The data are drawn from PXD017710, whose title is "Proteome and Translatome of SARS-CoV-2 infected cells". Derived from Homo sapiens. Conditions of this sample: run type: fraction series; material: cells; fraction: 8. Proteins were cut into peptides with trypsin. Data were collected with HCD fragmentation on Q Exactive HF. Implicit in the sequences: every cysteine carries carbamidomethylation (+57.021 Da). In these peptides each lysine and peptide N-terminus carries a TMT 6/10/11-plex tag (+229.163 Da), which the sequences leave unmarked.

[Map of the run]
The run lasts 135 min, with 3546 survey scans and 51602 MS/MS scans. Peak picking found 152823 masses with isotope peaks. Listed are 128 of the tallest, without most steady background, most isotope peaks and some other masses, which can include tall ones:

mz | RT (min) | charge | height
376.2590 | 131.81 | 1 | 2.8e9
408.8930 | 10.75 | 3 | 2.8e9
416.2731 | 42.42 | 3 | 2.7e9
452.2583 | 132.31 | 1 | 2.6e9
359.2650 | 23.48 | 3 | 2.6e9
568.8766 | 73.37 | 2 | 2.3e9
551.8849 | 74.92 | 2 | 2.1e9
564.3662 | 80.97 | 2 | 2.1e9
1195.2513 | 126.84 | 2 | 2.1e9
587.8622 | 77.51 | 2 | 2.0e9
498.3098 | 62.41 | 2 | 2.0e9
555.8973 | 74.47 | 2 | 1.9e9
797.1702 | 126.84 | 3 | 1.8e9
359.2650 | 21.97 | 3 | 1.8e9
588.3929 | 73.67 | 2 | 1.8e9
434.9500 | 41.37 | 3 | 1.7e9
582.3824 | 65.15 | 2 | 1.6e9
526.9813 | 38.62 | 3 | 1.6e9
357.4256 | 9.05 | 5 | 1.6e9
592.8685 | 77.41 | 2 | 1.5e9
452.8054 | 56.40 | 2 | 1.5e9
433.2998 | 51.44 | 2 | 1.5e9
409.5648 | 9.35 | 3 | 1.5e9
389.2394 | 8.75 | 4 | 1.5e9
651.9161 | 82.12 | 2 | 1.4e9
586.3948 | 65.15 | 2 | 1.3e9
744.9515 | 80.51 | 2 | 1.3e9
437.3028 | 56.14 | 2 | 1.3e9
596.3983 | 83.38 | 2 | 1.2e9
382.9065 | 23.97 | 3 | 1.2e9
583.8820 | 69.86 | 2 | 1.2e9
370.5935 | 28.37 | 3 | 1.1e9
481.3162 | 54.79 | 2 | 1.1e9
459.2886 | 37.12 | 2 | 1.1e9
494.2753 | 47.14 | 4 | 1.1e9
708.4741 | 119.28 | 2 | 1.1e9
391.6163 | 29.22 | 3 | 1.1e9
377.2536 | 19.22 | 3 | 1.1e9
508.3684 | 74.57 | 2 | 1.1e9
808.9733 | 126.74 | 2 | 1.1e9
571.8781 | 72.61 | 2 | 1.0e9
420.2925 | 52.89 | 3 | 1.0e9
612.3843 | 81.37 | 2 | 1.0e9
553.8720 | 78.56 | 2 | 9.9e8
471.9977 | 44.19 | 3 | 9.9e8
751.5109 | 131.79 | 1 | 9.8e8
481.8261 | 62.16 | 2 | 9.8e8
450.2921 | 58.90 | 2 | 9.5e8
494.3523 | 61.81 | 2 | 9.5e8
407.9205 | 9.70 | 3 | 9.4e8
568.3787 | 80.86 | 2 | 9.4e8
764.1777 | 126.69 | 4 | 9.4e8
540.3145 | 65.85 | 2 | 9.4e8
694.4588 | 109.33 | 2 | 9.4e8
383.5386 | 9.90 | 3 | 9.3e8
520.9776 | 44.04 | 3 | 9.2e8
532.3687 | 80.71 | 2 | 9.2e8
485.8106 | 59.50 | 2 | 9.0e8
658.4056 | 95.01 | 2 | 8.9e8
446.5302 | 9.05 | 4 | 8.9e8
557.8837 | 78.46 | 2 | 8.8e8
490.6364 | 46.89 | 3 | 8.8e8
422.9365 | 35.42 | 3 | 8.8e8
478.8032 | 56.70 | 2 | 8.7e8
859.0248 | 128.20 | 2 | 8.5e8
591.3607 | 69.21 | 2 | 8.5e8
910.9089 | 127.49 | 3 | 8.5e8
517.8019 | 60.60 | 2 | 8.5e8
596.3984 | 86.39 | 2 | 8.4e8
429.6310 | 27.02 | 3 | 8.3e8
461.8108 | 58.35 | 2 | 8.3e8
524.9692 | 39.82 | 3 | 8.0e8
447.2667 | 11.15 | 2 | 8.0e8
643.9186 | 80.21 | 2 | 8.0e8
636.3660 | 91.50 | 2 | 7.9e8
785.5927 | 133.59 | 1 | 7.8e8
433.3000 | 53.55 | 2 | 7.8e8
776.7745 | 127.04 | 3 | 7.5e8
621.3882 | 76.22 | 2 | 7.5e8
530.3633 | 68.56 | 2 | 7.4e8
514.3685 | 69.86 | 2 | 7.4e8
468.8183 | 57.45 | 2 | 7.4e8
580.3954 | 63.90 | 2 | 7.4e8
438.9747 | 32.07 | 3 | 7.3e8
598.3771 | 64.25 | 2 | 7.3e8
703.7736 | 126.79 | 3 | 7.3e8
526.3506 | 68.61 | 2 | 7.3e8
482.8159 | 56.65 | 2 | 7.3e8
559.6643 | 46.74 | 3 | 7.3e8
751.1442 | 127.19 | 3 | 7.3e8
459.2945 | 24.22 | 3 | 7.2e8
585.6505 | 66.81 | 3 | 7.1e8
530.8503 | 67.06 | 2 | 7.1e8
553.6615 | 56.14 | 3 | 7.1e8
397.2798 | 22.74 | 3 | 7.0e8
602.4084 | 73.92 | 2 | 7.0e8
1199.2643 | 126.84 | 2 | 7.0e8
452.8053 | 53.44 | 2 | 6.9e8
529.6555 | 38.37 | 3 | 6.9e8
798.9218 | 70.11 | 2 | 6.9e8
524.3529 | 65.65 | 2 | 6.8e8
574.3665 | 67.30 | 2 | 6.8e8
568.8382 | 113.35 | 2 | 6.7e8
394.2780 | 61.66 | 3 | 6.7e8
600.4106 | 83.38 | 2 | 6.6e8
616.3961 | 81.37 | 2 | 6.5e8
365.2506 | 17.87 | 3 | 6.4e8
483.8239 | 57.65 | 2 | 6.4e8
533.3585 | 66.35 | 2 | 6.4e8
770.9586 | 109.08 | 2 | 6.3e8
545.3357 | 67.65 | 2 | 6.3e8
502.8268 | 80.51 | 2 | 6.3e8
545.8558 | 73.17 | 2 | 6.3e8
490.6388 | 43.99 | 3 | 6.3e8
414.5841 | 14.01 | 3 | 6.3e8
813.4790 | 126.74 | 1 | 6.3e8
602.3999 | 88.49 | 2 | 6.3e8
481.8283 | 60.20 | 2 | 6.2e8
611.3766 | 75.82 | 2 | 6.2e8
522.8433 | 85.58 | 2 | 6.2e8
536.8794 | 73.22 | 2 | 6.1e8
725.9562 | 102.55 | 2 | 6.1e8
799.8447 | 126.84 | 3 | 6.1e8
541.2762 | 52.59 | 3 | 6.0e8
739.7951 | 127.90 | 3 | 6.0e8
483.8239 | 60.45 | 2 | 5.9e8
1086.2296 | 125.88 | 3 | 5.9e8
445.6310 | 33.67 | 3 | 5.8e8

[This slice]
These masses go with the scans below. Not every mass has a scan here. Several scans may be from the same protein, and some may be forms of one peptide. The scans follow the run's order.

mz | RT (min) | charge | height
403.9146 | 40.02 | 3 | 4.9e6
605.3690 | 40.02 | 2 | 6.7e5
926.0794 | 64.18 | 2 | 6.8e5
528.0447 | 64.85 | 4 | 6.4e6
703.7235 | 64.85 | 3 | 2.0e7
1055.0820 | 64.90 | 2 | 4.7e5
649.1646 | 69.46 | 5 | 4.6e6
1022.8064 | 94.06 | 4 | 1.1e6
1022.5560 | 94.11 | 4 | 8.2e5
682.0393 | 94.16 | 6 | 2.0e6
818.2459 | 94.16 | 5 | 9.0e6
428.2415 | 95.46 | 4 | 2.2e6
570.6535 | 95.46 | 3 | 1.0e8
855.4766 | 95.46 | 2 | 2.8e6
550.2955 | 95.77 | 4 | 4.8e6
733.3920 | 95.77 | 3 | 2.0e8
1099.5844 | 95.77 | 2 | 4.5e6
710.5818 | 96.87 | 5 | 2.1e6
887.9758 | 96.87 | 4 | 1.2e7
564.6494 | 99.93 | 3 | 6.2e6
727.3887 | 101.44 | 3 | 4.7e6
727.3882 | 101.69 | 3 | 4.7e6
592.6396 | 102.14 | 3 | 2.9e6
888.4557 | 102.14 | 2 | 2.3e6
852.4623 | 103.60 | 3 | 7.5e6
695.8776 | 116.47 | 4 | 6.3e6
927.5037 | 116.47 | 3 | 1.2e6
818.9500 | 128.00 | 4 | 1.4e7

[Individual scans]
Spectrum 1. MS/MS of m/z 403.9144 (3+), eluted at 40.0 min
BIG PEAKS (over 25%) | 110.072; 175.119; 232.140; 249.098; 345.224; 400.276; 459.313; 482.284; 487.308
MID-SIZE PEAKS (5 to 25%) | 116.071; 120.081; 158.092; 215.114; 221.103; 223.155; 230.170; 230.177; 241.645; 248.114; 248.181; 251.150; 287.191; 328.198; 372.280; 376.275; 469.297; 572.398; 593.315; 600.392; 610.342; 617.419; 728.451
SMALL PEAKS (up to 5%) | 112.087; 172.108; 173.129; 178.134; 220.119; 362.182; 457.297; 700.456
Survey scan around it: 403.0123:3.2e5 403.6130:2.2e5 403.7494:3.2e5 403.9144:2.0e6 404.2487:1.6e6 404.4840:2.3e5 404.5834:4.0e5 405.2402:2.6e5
Plausible peptides:
* GLSLQHIGR | 0.99
From: ERI1 exoribonuclease 3 (ERI3, O43414)
Assigned peaks: y(1) (175.12) | y(2) (232.14) | y(3) (345.22) | y(4) (482.28) | y(4)++ (241.65) | y(5) (610.34) | b(1) (287.19) | b(2) (400.28) | b(3) (487.31) | b(4) (600.39) | b(5) (728.45) | y(1)-NH3 (158.09) | y(2)-NH3 (215.11) | y(3)-NH3 (328.20) | y(5)-NH3 (593.32) | b(3)-H2O (469.30) | a(2) (372.28) | a(3) (459.31) | a(4) (572.40) | a(5) (700.46) | internal-HI-CO (223.16) | internal-HI (251.15) | imm H (110.07) | imm R-NH3 (112.09) | tag ion (230.17)

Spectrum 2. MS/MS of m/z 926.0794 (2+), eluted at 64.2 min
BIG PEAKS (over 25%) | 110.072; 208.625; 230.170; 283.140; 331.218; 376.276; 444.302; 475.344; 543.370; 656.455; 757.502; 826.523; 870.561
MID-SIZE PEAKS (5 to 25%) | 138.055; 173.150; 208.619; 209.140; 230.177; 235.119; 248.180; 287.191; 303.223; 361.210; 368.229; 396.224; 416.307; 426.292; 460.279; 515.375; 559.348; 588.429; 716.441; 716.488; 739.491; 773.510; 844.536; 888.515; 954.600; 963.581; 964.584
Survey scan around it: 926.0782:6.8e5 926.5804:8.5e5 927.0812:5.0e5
Plausible peptides:
* TIVITSHPGQIVK | 0.99
From: DnaJ homolog subfamily A member 1 (DNAJA1, P31689)
Assigned peaks: y(1) (376.28) | y(2) (475.34) | y(3) (588.43) | y(4) (716.49) | y(5) (773.51) | y(6) (870.56) | b(1) (331.22) | b(2) (444.30) | b(3) (543.37) | b(4) (656.46) | b(5) (757.50) | b(6) (844.54) | b(2)-H2O (426.29) | b(5)-H2O (739.49) | b(6)-H2O (826.52) | b(7)-H2O (963.58) | a(1) (303.22) | a(2) (416.31) | a(3) (515.38) | internal-HP (235.12) | internal-PGQ (283.14) | internal-PGQI (396.22) | imm H (110.07) | tag ion (230.17)

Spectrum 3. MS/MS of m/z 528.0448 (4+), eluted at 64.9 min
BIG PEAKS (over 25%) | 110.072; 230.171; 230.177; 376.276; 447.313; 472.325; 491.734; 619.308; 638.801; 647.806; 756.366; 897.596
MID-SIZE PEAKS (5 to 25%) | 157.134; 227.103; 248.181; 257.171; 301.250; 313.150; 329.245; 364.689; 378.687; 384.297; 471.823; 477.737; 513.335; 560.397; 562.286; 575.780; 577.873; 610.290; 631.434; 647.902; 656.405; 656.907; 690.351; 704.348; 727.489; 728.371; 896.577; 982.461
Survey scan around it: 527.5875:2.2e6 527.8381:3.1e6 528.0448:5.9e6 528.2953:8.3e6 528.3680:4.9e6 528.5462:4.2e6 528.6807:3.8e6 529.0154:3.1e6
Plausible peptides:
* SNMGHPEPASGLAALAK | 0.99
From: Fatty acid synthase (FASN, P49327)
Assigned peaks: y(1) (376.28) | y(2) (447.31) | y(3) (560.40) | y(4) (631.43) | b(3) (562.29) | b(4) (619.31) | b(5) (756.37) | b(5)++ (378.69) | b(7) (982.46) | b(7)++ (491.73) | b(9)++ (575.78) | b(11)++ (647.81) | b(12)++ (704.35) | b(10)-H2O++ (610.29) | b(11)-H2O++ (638.80) | a(5) (728.37) | internal-PE (227.10) | internal-PASG (313.15) | imm H (110.07) | tag ion (230.17)

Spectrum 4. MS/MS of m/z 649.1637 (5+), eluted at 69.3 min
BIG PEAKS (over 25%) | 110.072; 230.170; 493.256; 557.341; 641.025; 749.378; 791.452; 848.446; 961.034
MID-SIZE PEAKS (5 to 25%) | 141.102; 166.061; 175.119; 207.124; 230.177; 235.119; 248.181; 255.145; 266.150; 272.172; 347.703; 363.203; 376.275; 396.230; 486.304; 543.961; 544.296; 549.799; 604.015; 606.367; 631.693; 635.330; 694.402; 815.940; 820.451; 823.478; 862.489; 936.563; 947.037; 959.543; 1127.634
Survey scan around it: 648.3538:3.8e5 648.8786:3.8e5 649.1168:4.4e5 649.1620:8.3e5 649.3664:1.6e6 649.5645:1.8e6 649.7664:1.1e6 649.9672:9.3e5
Plausible peptides:
* GFGGSNVHIILRPNTQPPPAPAPHATLPR | 0.99
From: Fatty acid synthase (FASN, P49327)
Assigned peaks: y(1) (175.12) | y(2) (272.17) | y(4) (486.30) | y(5) (557.34) | y(6) (694.40) | y(6)++ (347.70) | y(7) (791.45) | y(7)++ (396.23) | y(8) (862.49) | y(9) (959.54) | y(11) (1127.63) | b(5) (635.33) | b(6) (749.38) | b(7) (848.45) | b(8)++ (493.26) | b(9)++ (549.80) | b(16)++ (961.03) | b(16)+++ (641.03) | y(2)-NH3 (255.15) | a(7) (820.45) | internal-PH-CO (207.12) | internal-PH (235.12) | internal-PPA (266.15) | internal-PPPA (363.20) | imm H (110.07) | tag ion (230.17)

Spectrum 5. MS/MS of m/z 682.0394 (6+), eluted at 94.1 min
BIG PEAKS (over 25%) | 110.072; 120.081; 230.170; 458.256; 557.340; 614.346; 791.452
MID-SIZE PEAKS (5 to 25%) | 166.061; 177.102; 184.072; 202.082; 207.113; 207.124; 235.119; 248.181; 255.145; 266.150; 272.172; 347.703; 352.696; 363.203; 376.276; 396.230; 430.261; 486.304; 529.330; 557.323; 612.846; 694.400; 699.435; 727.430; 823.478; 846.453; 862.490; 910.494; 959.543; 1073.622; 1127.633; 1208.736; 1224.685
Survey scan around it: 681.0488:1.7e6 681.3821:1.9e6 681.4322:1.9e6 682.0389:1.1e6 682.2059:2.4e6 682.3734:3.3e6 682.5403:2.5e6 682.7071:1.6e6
Compared with scan 4, the neutral mass is about 845.41 Da heavier. Shared peaks include that scan's y(5), y(6), y(6)++, y(7), y(7)++, y(8), y(9) and y(11).
Plausible peptides:
* GGNVGINSFGFGGSNVHIILRPNTQPPPAPAPHATLPR | 0.90
From: Fatty acid synthase (FASN, P49327)
Assigned peaks: y(2) (272.17) | y(4) (486.30) | y(5) (557.34) | y(6) (694.40) | y(6)++ (347.70) | y(7) (791.45) | y(7)++ (396.23) | y(8) (862.49) | y(9) (959.54) | y(11) (1127.63) | y(12) (1224.69) | y(12)++ (612.85) | b(3) (458.26) | b(4) (557.32) | b(5) (614.35) | b(6) (727.43) | b(23)+++ (846.45) | y(2)-NH3 (255.15) | b(8)-H2O (910.49) | a(3) (430.26) | a(4) (529.33) | a(6) (699.44) | internal-NS-H2O (184.07) | internal-NS (202.08) | internal-PH-CO (207.12) | internal-PH (235.12) | internal-PPA (266.15) | internal-PPPA (363.20) | imm H (110.07) | imm F (120.08) | tag ion (230.17)

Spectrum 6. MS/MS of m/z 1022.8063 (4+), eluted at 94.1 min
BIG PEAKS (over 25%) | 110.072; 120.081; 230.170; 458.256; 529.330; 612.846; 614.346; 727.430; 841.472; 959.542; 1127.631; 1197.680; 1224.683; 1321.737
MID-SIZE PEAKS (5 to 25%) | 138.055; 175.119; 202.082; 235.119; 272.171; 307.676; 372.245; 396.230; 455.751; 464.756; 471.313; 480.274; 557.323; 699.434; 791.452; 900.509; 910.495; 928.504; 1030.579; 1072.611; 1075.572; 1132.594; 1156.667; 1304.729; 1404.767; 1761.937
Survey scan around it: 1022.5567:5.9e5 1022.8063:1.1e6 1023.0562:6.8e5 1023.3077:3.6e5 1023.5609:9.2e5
Plausible peptides:
* GGNVGINSFGFGGSNVHIILRPNTQPPPAPAPHATLPR as its M+1 isotope | 0.98
From: Fatty acid synthase (FASN, P49327)
Assigned peaks: y(1) (175.12) | y(2) (272.17) | y(7) (791.45) | y(7)++ (396.23) | y(9) (959.54) | y(9)++ (480.27) | y(10) (1030.58) | y(11) (1127.63) | y(12) (1224.68) | y(12)++ (612.85) | y(13) (1321.74) | y(17) (1761.94) | y(20)++ (1072.61) | y(22)++ (1197.68) | y(27)++ (1404.77) | b(3) (458.26) | b(4) (557.32) | b(5) (614.35) | b(6) (727.43) | b(7) (841.47) | b(8) (928.50) | b(9) (1075.57) | b(10) (1132.59) | b(8)-H2O (910.50) | a(4) (529.33) | a(6) (699.43) | a(8) (900.51) | internal-NS (202.08) | internal-PH (235.12) | imm H (110.07) | imm F (120.08) | tag ion (230.17)

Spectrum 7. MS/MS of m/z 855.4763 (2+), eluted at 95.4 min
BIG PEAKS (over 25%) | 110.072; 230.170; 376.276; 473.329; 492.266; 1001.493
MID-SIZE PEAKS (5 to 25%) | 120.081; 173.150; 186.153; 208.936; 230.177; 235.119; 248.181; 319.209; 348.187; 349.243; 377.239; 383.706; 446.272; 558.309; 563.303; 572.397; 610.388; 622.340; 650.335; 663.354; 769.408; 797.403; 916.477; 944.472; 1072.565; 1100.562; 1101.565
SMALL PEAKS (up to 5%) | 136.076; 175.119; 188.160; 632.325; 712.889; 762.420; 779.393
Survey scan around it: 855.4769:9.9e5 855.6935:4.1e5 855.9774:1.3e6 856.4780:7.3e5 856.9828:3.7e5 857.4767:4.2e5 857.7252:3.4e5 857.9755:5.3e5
Plausible peptides:
* FDASFFGVHPK | 0.99
From: Fatty acid synthase (FASN, P49327)
Assigned peaks: y(1) (376.28) | y(2) (473.33) | y(3) (610.39) | b(1) (377.24) | b(2) (492.27) | b(3) (563.30) | b(4) (650.34) | b(5) (797.40) | b(6) (944.47) | b(7) (1001.49) | b(8) (1100.56) | b(4)-H2O (632.33) | b(5)-H2O (779.39) | a(1) (349.24) | a(4) (622.34) | a(5) (769.41) | a(6) (916.48) | a(8) (1072.57) | internal-HP (235.12) | imm H (110.07) | imm F (120.08) | tag ion (230.17) | b(8) 13C (1101.57)

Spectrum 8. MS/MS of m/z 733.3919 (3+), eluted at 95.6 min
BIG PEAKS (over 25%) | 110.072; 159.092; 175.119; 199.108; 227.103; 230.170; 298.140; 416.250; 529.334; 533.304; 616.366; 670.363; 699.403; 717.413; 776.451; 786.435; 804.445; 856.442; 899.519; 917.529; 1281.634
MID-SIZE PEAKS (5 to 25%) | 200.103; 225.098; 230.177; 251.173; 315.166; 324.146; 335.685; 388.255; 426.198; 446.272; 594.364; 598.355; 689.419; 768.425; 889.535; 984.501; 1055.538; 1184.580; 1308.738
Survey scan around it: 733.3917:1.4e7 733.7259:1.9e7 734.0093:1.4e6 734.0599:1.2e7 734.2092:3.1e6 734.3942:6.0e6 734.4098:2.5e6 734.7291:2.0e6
Plausible peptides:
* WLSTSIPEAQWHSSLAR | 0.99
From: Fatty acid synthase (FASN, P49327)
Assigned peaks: y(1) (175.12) | y(4) (446.27) | y(5) (533.30) | y(6) (670.36) | y(6)++ (335.69) | y(7) (856.44) | y(8) (984.50) | y(9) (1055.54) | y(10) (1184.58) | y(11) (1281.63) | b(1) (416.25) | b(2) (529.33) | b(3) (616.37) | b(4) (717.41) | b(5) (804.45) | b(6) (917.53) | b(3)-H2O (598.36) | b(4)-H2O (699.40) | b(5)-H2O (786.44) | b(6)-H2O (899.52) | a(1) (388.26) | a(4) (689.42) | a(5) (776.45) | a(6) (889.54) | internal-PE-CO (199.11) | internal-AQ (200.10) | internal-HS (225.10) | internal-PE (227.10) | internal-PEA (298.14) | internal-WH (324.15) | internal-PEAQ (426.20) | imm H (110.07) | imm W (159.09) | tag ion (230.17)

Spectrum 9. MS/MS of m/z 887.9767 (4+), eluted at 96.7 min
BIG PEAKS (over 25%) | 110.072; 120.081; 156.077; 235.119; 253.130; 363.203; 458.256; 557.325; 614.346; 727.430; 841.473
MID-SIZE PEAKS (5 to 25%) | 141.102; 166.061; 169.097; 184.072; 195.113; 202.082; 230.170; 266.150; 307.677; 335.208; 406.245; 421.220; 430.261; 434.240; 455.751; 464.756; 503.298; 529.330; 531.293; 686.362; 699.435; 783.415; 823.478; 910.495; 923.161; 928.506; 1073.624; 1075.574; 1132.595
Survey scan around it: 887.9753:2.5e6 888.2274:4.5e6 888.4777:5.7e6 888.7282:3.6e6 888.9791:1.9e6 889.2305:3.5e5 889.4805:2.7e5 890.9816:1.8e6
Relative to scan 5, this peptide measures about 538.32 Da lighter. The peaks in common include scan 5's b(3), b(4), b(5) and b(6). Moved by the same mass: scan 5's y(7) to 253.13 (y(2) here), y(9) to 421.22 (y(4) here), y(12) to 686.36 (y(7) here).
Plausible peptides:
* GGNVGINSFGFGGSNVHIILRPNTQPPPAPAPH | 0.90
From: Fatty acid synthase (FASN, P49327)
Assigned peaks: y(1) (156.08) | y(2) (253.13) | y(4) (421.22) | y(7) (686.36) | y(8) (783.42) | b(3) (458.26) | b(4) (557.33) | b(5) (614.35) | b(6) (727.43) | b(7) (841.47) | b(8) (928.51) | b(9) (1075.57) | b(10) (1132.60) | y(2)-H2O (235.12) | b(8)-H2O (910.50) | a(3) (430.26) | a(4) (529.33) | a(6) (699.44) | internal-PA-CO (141.10) | internal-PA (169.10) | internal-NS-H2O (184.07) | internal-PP (195.11) | internal-NS (202.08) | internal-PPA (266.15) | internal-PPPA (363.20) | internal-PPAPA (434.24) | internal-PPPAPA (531.29) | imm H (110.07) | imm F (120.08) | tag ion (230.17)

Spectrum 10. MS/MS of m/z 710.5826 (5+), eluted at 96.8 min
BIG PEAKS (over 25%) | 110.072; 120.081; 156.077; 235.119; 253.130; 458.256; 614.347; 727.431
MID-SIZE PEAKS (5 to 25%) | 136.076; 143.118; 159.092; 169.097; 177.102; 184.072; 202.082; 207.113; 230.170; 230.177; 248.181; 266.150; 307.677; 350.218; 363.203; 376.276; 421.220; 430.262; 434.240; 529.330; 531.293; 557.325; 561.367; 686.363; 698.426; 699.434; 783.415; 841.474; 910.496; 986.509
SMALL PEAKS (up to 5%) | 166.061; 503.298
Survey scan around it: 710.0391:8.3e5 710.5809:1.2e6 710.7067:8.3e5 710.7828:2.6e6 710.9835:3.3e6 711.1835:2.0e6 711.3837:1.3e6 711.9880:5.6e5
The same neutral mass as scan 9, in a different charge state and at about the same time. The peaks in common include scan 9's b(5), b(6), b(7), y(1), y(2), y(4), y(7) and y(8).
Plausible peptides:
* GGNVGINSFGFGGSNVHIILRPNTQPPPAPAPH | 0.90
From: Fatty acid synthase (FASN, P49327)
Assigned peaks: y(1) (156.08) | y(2) (253.13) | y(4) (421.22) | y(7) (686.36) | y(8) (783.42) | b(3) (458.26) | b(4) (557.33) | b(5) (614.35) | b(6) (727.43) | b(7) (841.47) | y(2)-H2O (235.12) | b(8)-H2O (910.50) | a(3) (430.26) | a(4) (529.33) | a(6) (699.43) | internal-PA (169.10) | internal-NS-H2O (184.07) | internal-NS (202.08) | internal-PPA (266.15) | internal-VHI (350.22) | internal-PPPA (363.20) | internal-PPAPA (434.24) | internal-PPPAPA (531.29) | imm H (110.07) | imm F (120.08) | tag ion (230.17)

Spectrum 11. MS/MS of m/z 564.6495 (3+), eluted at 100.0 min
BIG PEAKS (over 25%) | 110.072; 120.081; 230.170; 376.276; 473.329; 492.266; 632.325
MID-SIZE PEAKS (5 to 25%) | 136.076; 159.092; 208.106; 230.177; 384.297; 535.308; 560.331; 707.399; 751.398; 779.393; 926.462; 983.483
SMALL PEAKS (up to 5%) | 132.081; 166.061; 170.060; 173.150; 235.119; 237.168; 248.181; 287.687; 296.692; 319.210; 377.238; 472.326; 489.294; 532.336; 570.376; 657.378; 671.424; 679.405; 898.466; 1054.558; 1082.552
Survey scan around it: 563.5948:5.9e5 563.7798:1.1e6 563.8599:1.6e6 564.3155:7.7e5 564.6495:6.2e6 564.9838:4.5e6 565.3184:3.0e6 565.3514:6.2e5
Relative to scan 7, this peptide measures about 18.01 Da lighter. The peaks in common include scan 7's b(1), b(2), y(1) and y(2). Shifted by that mass: scan 7's b(4) to 632.33, b(5) to 779.39, b(6) to 926.46, b(7) to 983.48, b(8) to 1082.55.
Plausible peptides:
* FDAS[Dehydrated]FFGVHPK | 0.85
From: Fatty acid synthase (FASN, P49327)
Assigned peaks: y(1) (376.28) | y(2) (473.33) | y(2)++ (237.17) | b(1) (377.24) | b(2) (492.27) | b(4) (632.33) | b(5) (779.39) | b(6) (926.46) | b(7) (983.48) | b(8) (1082.55) | a(3) (535.31) | a(5) (751.40) | a(6) (898.47) | a(8) (1054.56) | internal-HP (235.12) | imm H (110.07) | imm F (120.08) | tag ion (230.17)

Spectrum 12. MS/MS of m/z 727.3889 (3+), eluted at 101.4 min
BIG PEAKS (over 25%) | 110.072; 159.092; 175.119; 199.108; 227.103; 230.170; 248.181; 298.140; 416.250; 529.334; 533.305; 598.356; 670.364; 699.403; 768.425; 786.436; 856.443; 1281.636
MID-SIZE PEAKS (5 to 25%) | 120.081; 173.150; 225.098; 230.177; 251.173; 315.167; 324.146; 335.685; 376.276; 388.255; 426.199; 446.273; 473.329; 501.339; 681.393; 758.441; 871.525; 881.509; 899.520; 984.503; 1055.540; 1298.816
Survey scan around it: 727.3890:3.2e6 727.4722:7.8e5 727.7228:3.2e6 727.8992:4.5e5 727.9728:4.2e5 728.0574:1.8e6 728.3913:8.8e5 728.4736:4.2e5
Against scan 8, this peptide measures about 18.01 Da lighter. The peaks in common include that scan's y(4), y(5), y(6), y(6)++, y(7), y(8), y(9) and y(11). Moved by the same mass: that scan's b(3) to 598.36, b(4) to 699.40, b(5) to 786.44, b(6) to 899.52.
Plausible peptides:
* WLS[Dehydrated]TSIPEAQWHSSLAR | 0.80
* WLST[Dehydrated]SIPEAQWHSSLAR | 0.10
Localization is not certain.
From: Fatty acid synthase (FASN, P49327)
Assigned peaks under the best match: y(1) (175.12) | y(4) (446.27) | y(5) (533.31) | y(6) (670.36) | y(6)++ (335.69) | y(7) (856.44) | y(8) (984.50) | y(9) (1055.54) | y(11) (1281.64) | b(1) (416.25) | b(2) (529.33) | b(3) (598.36) | b(4) (699.40) | b(5) (786.44) | b(6) (899.52) | b(4)-H2O (681.39) | b(5)-H2O (768.43) | b(6)-H2O (881.51) | a(1) (388.26) | a(2) (501.34) | a(5) (758.44) | a(6) (871.53) | internal-PE-CO (199.11) | internal-HS (225.10) | internal-PE (227.10) | internal-PEA (298.14) | internal-WH (324.15) | internal-PEAQ (426.20) | imm H (110.07) | imm W (159.09) | tag ion (230.17)

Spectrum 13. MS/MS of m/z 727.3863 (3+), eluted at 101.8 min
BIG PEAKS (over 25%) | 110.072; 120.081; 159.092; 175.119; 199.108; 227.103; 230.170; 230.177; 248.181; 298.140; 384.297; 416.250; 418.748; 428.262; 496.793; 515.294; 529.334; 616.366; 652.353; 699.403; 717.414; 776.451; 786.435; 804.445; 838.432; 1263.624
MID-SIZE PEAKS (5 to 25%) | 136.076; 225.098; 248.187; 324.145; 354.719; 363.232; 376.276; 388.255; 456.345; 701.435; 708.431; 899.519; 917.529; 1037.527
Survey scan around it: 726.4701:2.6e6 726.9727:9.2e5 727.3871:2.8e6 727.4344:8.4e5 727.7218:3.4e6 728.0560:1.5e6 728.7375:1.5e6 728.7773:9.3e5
Relative to scan 8, the neutral mass is about 18.02 Da lighter. Shared peaks include that scan's b(1), b(2), b(3), b(4), b(5), b(6) and y(1). Moved by the same mass: scan 8's y(4) to 428.26, y(5) to 515.29, y(6) to 652.35, y(7) to 838.43, y(9) to 1037.53.
Plausible peptides:
* WLSTSIPEAQWHSS[Dehydrated]LAR | 0.80
* WLSTSIPEAQWHS[Dehydrated]SLAR | 0.05
Localization is not certain.
From: Fatty acid synthase (FASN, P49327)
Assigned peaks under the best match: y(1) (175.12) | y(4) (428.26) | y(5) (515.29) | y(6) (652.35) | y(7) (838.43) | y(9) (1037.53) | y(11) (1263.62) | b(1) (416.25) | b(2) (529.33) | b(3) (616.37) | b(4) (717.41) | b(5) (804.45) | b(6) (917.53) | b(4)-H2O (699.40) | b(5)-H2O (786.44) | b(6)-H2O (899.52) | a(1) (388.26) | a(5) (776.45) | internal-PE-CO (199.11) | internal-HS (225.10) | internal-PE (227.10) | internal-PEA (298.14) | internal-WH (324.15) | imm H (110.07) | imm W (159.09) | tag ion (230.17)

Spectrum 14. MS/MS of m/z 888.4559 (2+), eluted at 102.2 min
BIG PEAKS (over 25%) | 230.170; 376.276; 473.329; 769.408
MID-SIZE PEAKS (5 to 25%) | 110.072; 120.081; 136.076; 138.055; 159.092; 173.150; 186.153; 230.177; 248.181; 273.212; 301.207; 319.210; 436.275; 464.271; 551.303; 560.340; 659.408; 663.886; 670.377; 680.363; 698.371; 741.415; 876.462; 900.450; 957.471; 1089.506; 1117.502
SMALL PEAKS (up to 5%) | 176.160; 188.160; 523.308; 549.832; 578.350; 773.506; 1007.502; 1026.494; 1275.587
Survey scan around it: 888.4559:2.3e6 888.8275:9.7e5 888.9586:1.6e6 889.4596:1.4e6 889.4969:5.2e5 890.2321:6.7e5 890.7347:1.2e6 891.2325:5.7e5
Plausible peptides:
* AYSFAMGCWPK | 0.99
From: ERI1 exoribonuclease 3 (ERI3, O43414)
Assigned peaks: y(1) (376.28) | y(2) (473.33) | y(3) (659.41) | y(5) (876.46) | y(6) (1007.50) | b(1) (301.21) | b(2) (464.27) | b(3) (551.30) | b(4) (698.37) | b(5) (769.41) | b(6) (900.45) | b(7) (957.47) | b(8) (1117.50) | b(4)-H2O (680.36) | a(1) (273.21) | a(2) (436.28) | a(3) (523.31) | a(4) (670.38) | a(5) (741.42) | a(8) (1089.51) | imm F (120.08) | imm Y (136.08) | imm W (159.09) | tag ion (230.17)

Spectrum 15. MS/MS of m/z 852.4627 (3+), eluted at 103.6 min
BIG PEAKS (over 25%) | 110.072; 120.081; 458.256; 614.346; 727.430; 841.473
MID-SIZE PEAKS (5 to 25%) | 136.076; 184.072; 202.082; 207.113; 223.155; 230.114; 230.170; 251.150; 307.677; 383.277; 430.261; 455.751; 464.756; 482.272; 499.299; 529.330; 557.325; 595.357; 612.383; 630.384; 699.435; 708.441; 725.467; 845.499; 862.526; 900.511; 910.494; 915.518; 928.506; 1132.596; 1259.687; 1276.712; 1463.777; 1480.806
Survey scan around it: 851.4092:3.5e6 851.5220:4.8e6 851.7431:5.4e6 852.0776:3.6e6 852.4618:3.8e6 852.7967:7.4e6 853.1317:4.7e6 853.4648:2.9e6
Against scan 10, the neutral mass is about 993.51 Da lighter. Recurring here: scan 10's b(3), b(4), b(5), b(6) and b(7).
Plausible peptides:
* GGNVGINSFGFGGSNVHIILRPN | 0.99
From: Fatty acid synthase (FASN, P49327)
Assigned peaks: y(2) (230.11) | y(4) (499.30) | y(5) (612.38) | y(6) (725.47) | y(7) (862.53) | y(12) (1276.71) | y(14) (1480.81) | b(3) (458.26) | b(4) (557.33) | b(5) (614.35) | b(6) (727.43) | b(7) (841.47) | b(8) (928.51) | b(10) (1132.60) | y(4)-NH3 (482.27) | y(5)-NH3 (595.36) | y(6)-NH3 (708.44) | y(7)-NH3 (845.50) | y(12)-NH3 (1259.69) | y(14)-NH3 (1463.78) | b(8)-H2O (910.49) | a(3) (430.26) | a(4) (529.33) | a(6) (699.44) | a(8) (900.51) | internal-NS-H2O (184.07) | internal-NS (202.08) | internal-HI-CO (223.16) | internal-HI (251.15) | internal-ILR (383.28) | imm H (110.07) | imm F (120.08) | tag ion (230.17)

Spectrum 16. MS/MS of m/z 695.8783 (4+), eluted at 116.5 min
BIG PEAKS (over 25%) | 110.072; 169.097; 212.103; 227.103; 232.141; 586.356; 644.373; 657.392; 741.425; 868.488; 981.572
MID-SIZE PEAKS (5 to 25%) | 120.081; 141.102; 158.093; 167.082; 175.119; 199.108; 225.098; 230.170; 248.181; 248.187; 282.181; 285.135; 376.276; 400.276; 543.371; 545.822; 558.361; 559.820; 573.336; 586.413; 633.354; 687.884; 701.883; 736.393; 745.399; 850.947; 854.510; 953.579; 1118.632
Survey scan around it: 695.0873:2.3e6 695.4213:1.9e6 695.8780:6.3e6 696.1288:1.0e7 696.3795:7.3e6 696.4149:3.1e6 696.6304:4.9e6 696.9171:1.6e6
Plausible peptides:
* GLWAPNLHFHSPNPEIPALLDGR | 0.99
From: Fatty acid synthase (FASN, P49327)
Assigned peaks: y(1) (175.12) | y(2) (232.14) | y(5) (573.34) | y(6) (644.37) | y(7) (741.43) | y(8) (854.51) | b(2) (400.28) | b(3) (586.36) | b(4) (657.39) | b(6) (868.49) | b(7) (981.57) | b(8) (1118.63) | b(8)++ (559.82) | b(9)++ (633.35) | b(10)++ (701.88) | b(11)++ (745.40) | b(13)++ (850.95) | y(1)-NH3 (158.09) | b(11)-H2O++ (736.39) | a(3) (558.36) | a(7) (953.58) | internal-AP-CO (141.10) | internal-AP (169.10) | internal-PE-CO (199.11) | internal-PN (212.10) | internal-HS (225.10) | internal-PE (227.10) | internal-IPA (282.18) | internal-HF (285.14) | imm H (110.07) | imm F (120.08) | tag ion (230.17)

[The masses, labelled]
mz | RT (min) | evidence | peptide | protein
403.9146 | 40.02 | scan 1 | GLSLQHIGR | ERI3
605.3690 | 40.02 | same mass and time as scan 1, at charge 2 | GLSLQHIGR | ERI3
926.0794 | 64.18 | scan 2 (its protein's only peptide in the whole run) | TIVITSHPGQIVK | DNAJA1 (rests on one peptide)
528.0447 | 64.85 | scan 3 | SNMGHPEPASGLAALAK | FASN
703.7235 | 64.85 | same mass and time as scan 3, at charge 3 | SNMGHPEPASGLAALAK | FASN
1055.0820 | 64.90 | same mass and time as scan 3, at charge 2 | SNMGHPEPASGLAALAK | FASN
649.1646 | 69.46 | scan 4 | GFGGSNVHIILRPNTQPPPAPAPHATLPR | FASN
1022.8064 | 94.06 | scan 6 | GGNVGINSFGFGGSNVHIILRPNTQPPPAPAPHATLPR as its M+1 isotope | FASN
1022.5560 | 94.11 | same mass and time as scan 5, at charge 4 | GGNVGINSFGFGGSNVHIILRPNTQPPPAPAPHATLPR | FASN
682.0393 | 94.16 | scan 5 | GGNVGINSFGFGGSNVHIILRPNTQPPPAPAPHATLPR | FASN
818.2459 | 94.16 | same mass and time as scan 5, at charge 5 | GGNVGINSFGFGGSNVHIILRPNTQPPPAPAPHATLPR | FASN
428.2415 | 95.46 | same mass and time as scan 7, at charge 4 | FDASFFGVHPK | FASN
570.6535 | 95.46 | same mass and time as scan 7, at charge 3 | FDASFFGVHPK | FASN
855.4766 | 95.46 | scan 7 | FDASFFGVHPK | FASN
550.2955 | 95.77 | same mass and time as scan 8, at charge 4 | WLSTSIPEAQWHSSLAR | FASN
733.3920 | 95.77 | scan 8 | WLSTSIPEAQWHSSLAR | FASN
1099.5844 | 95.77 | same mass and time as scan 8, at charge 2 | WLSTSIPEAQWHSSLAR | FASN
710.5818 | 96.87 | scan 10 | GGNVGINSFGFGGSNVHIILRPNTQPPPAPAPH | FASN
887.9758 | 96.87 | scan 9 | GGNVGINSFGFGGSNVHIILRPNTQPPPAPAPH | FASN
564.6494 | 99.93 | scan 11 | FDAS[Dehydrated]FFGVHPK | FASN
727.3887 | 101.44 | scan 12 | WLS[Dehydrated]TSIPEAQWHSSLAR (site uncertain) | FASN
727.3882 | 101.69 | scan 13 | WLSTSIPEAQWHSS[Dehydrated]LAR (site uncertain) | FASN
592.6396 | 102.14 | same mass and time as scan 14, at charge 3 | AYSFAMGCWPK | ERI3
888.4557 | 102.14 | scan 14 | AYSFAMGCWPK | ERI3
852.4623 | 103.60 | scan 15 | GGNVGINSFGFGGSNVHIILRPN | FASN
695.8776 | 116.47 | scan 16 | GLWAPNLHFHSPNPEIPALLDGR | FASN
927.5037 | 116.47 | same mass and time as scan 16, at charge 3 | GLWAPNLHFHSPNPEIPALLDGR | FASN
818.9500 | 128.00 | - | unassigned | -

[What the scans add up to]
- Scans 1 and 14: 2 peptides of ERI1 exoribonuclease 3 (ERI3, O43414). These scans cover residues 278-288 and 297-305 of its 337 residues.
- Scans 3, 4, 5, 6, 7, 8, 9, 10, 11, 12, 13, 15 and 16: 8 peptides of Fatty acid synthase (FASN, P49327). These scans cover residues 60-70, 327-343, 351-373, 385-422 and 712-728 of its 2511 residues.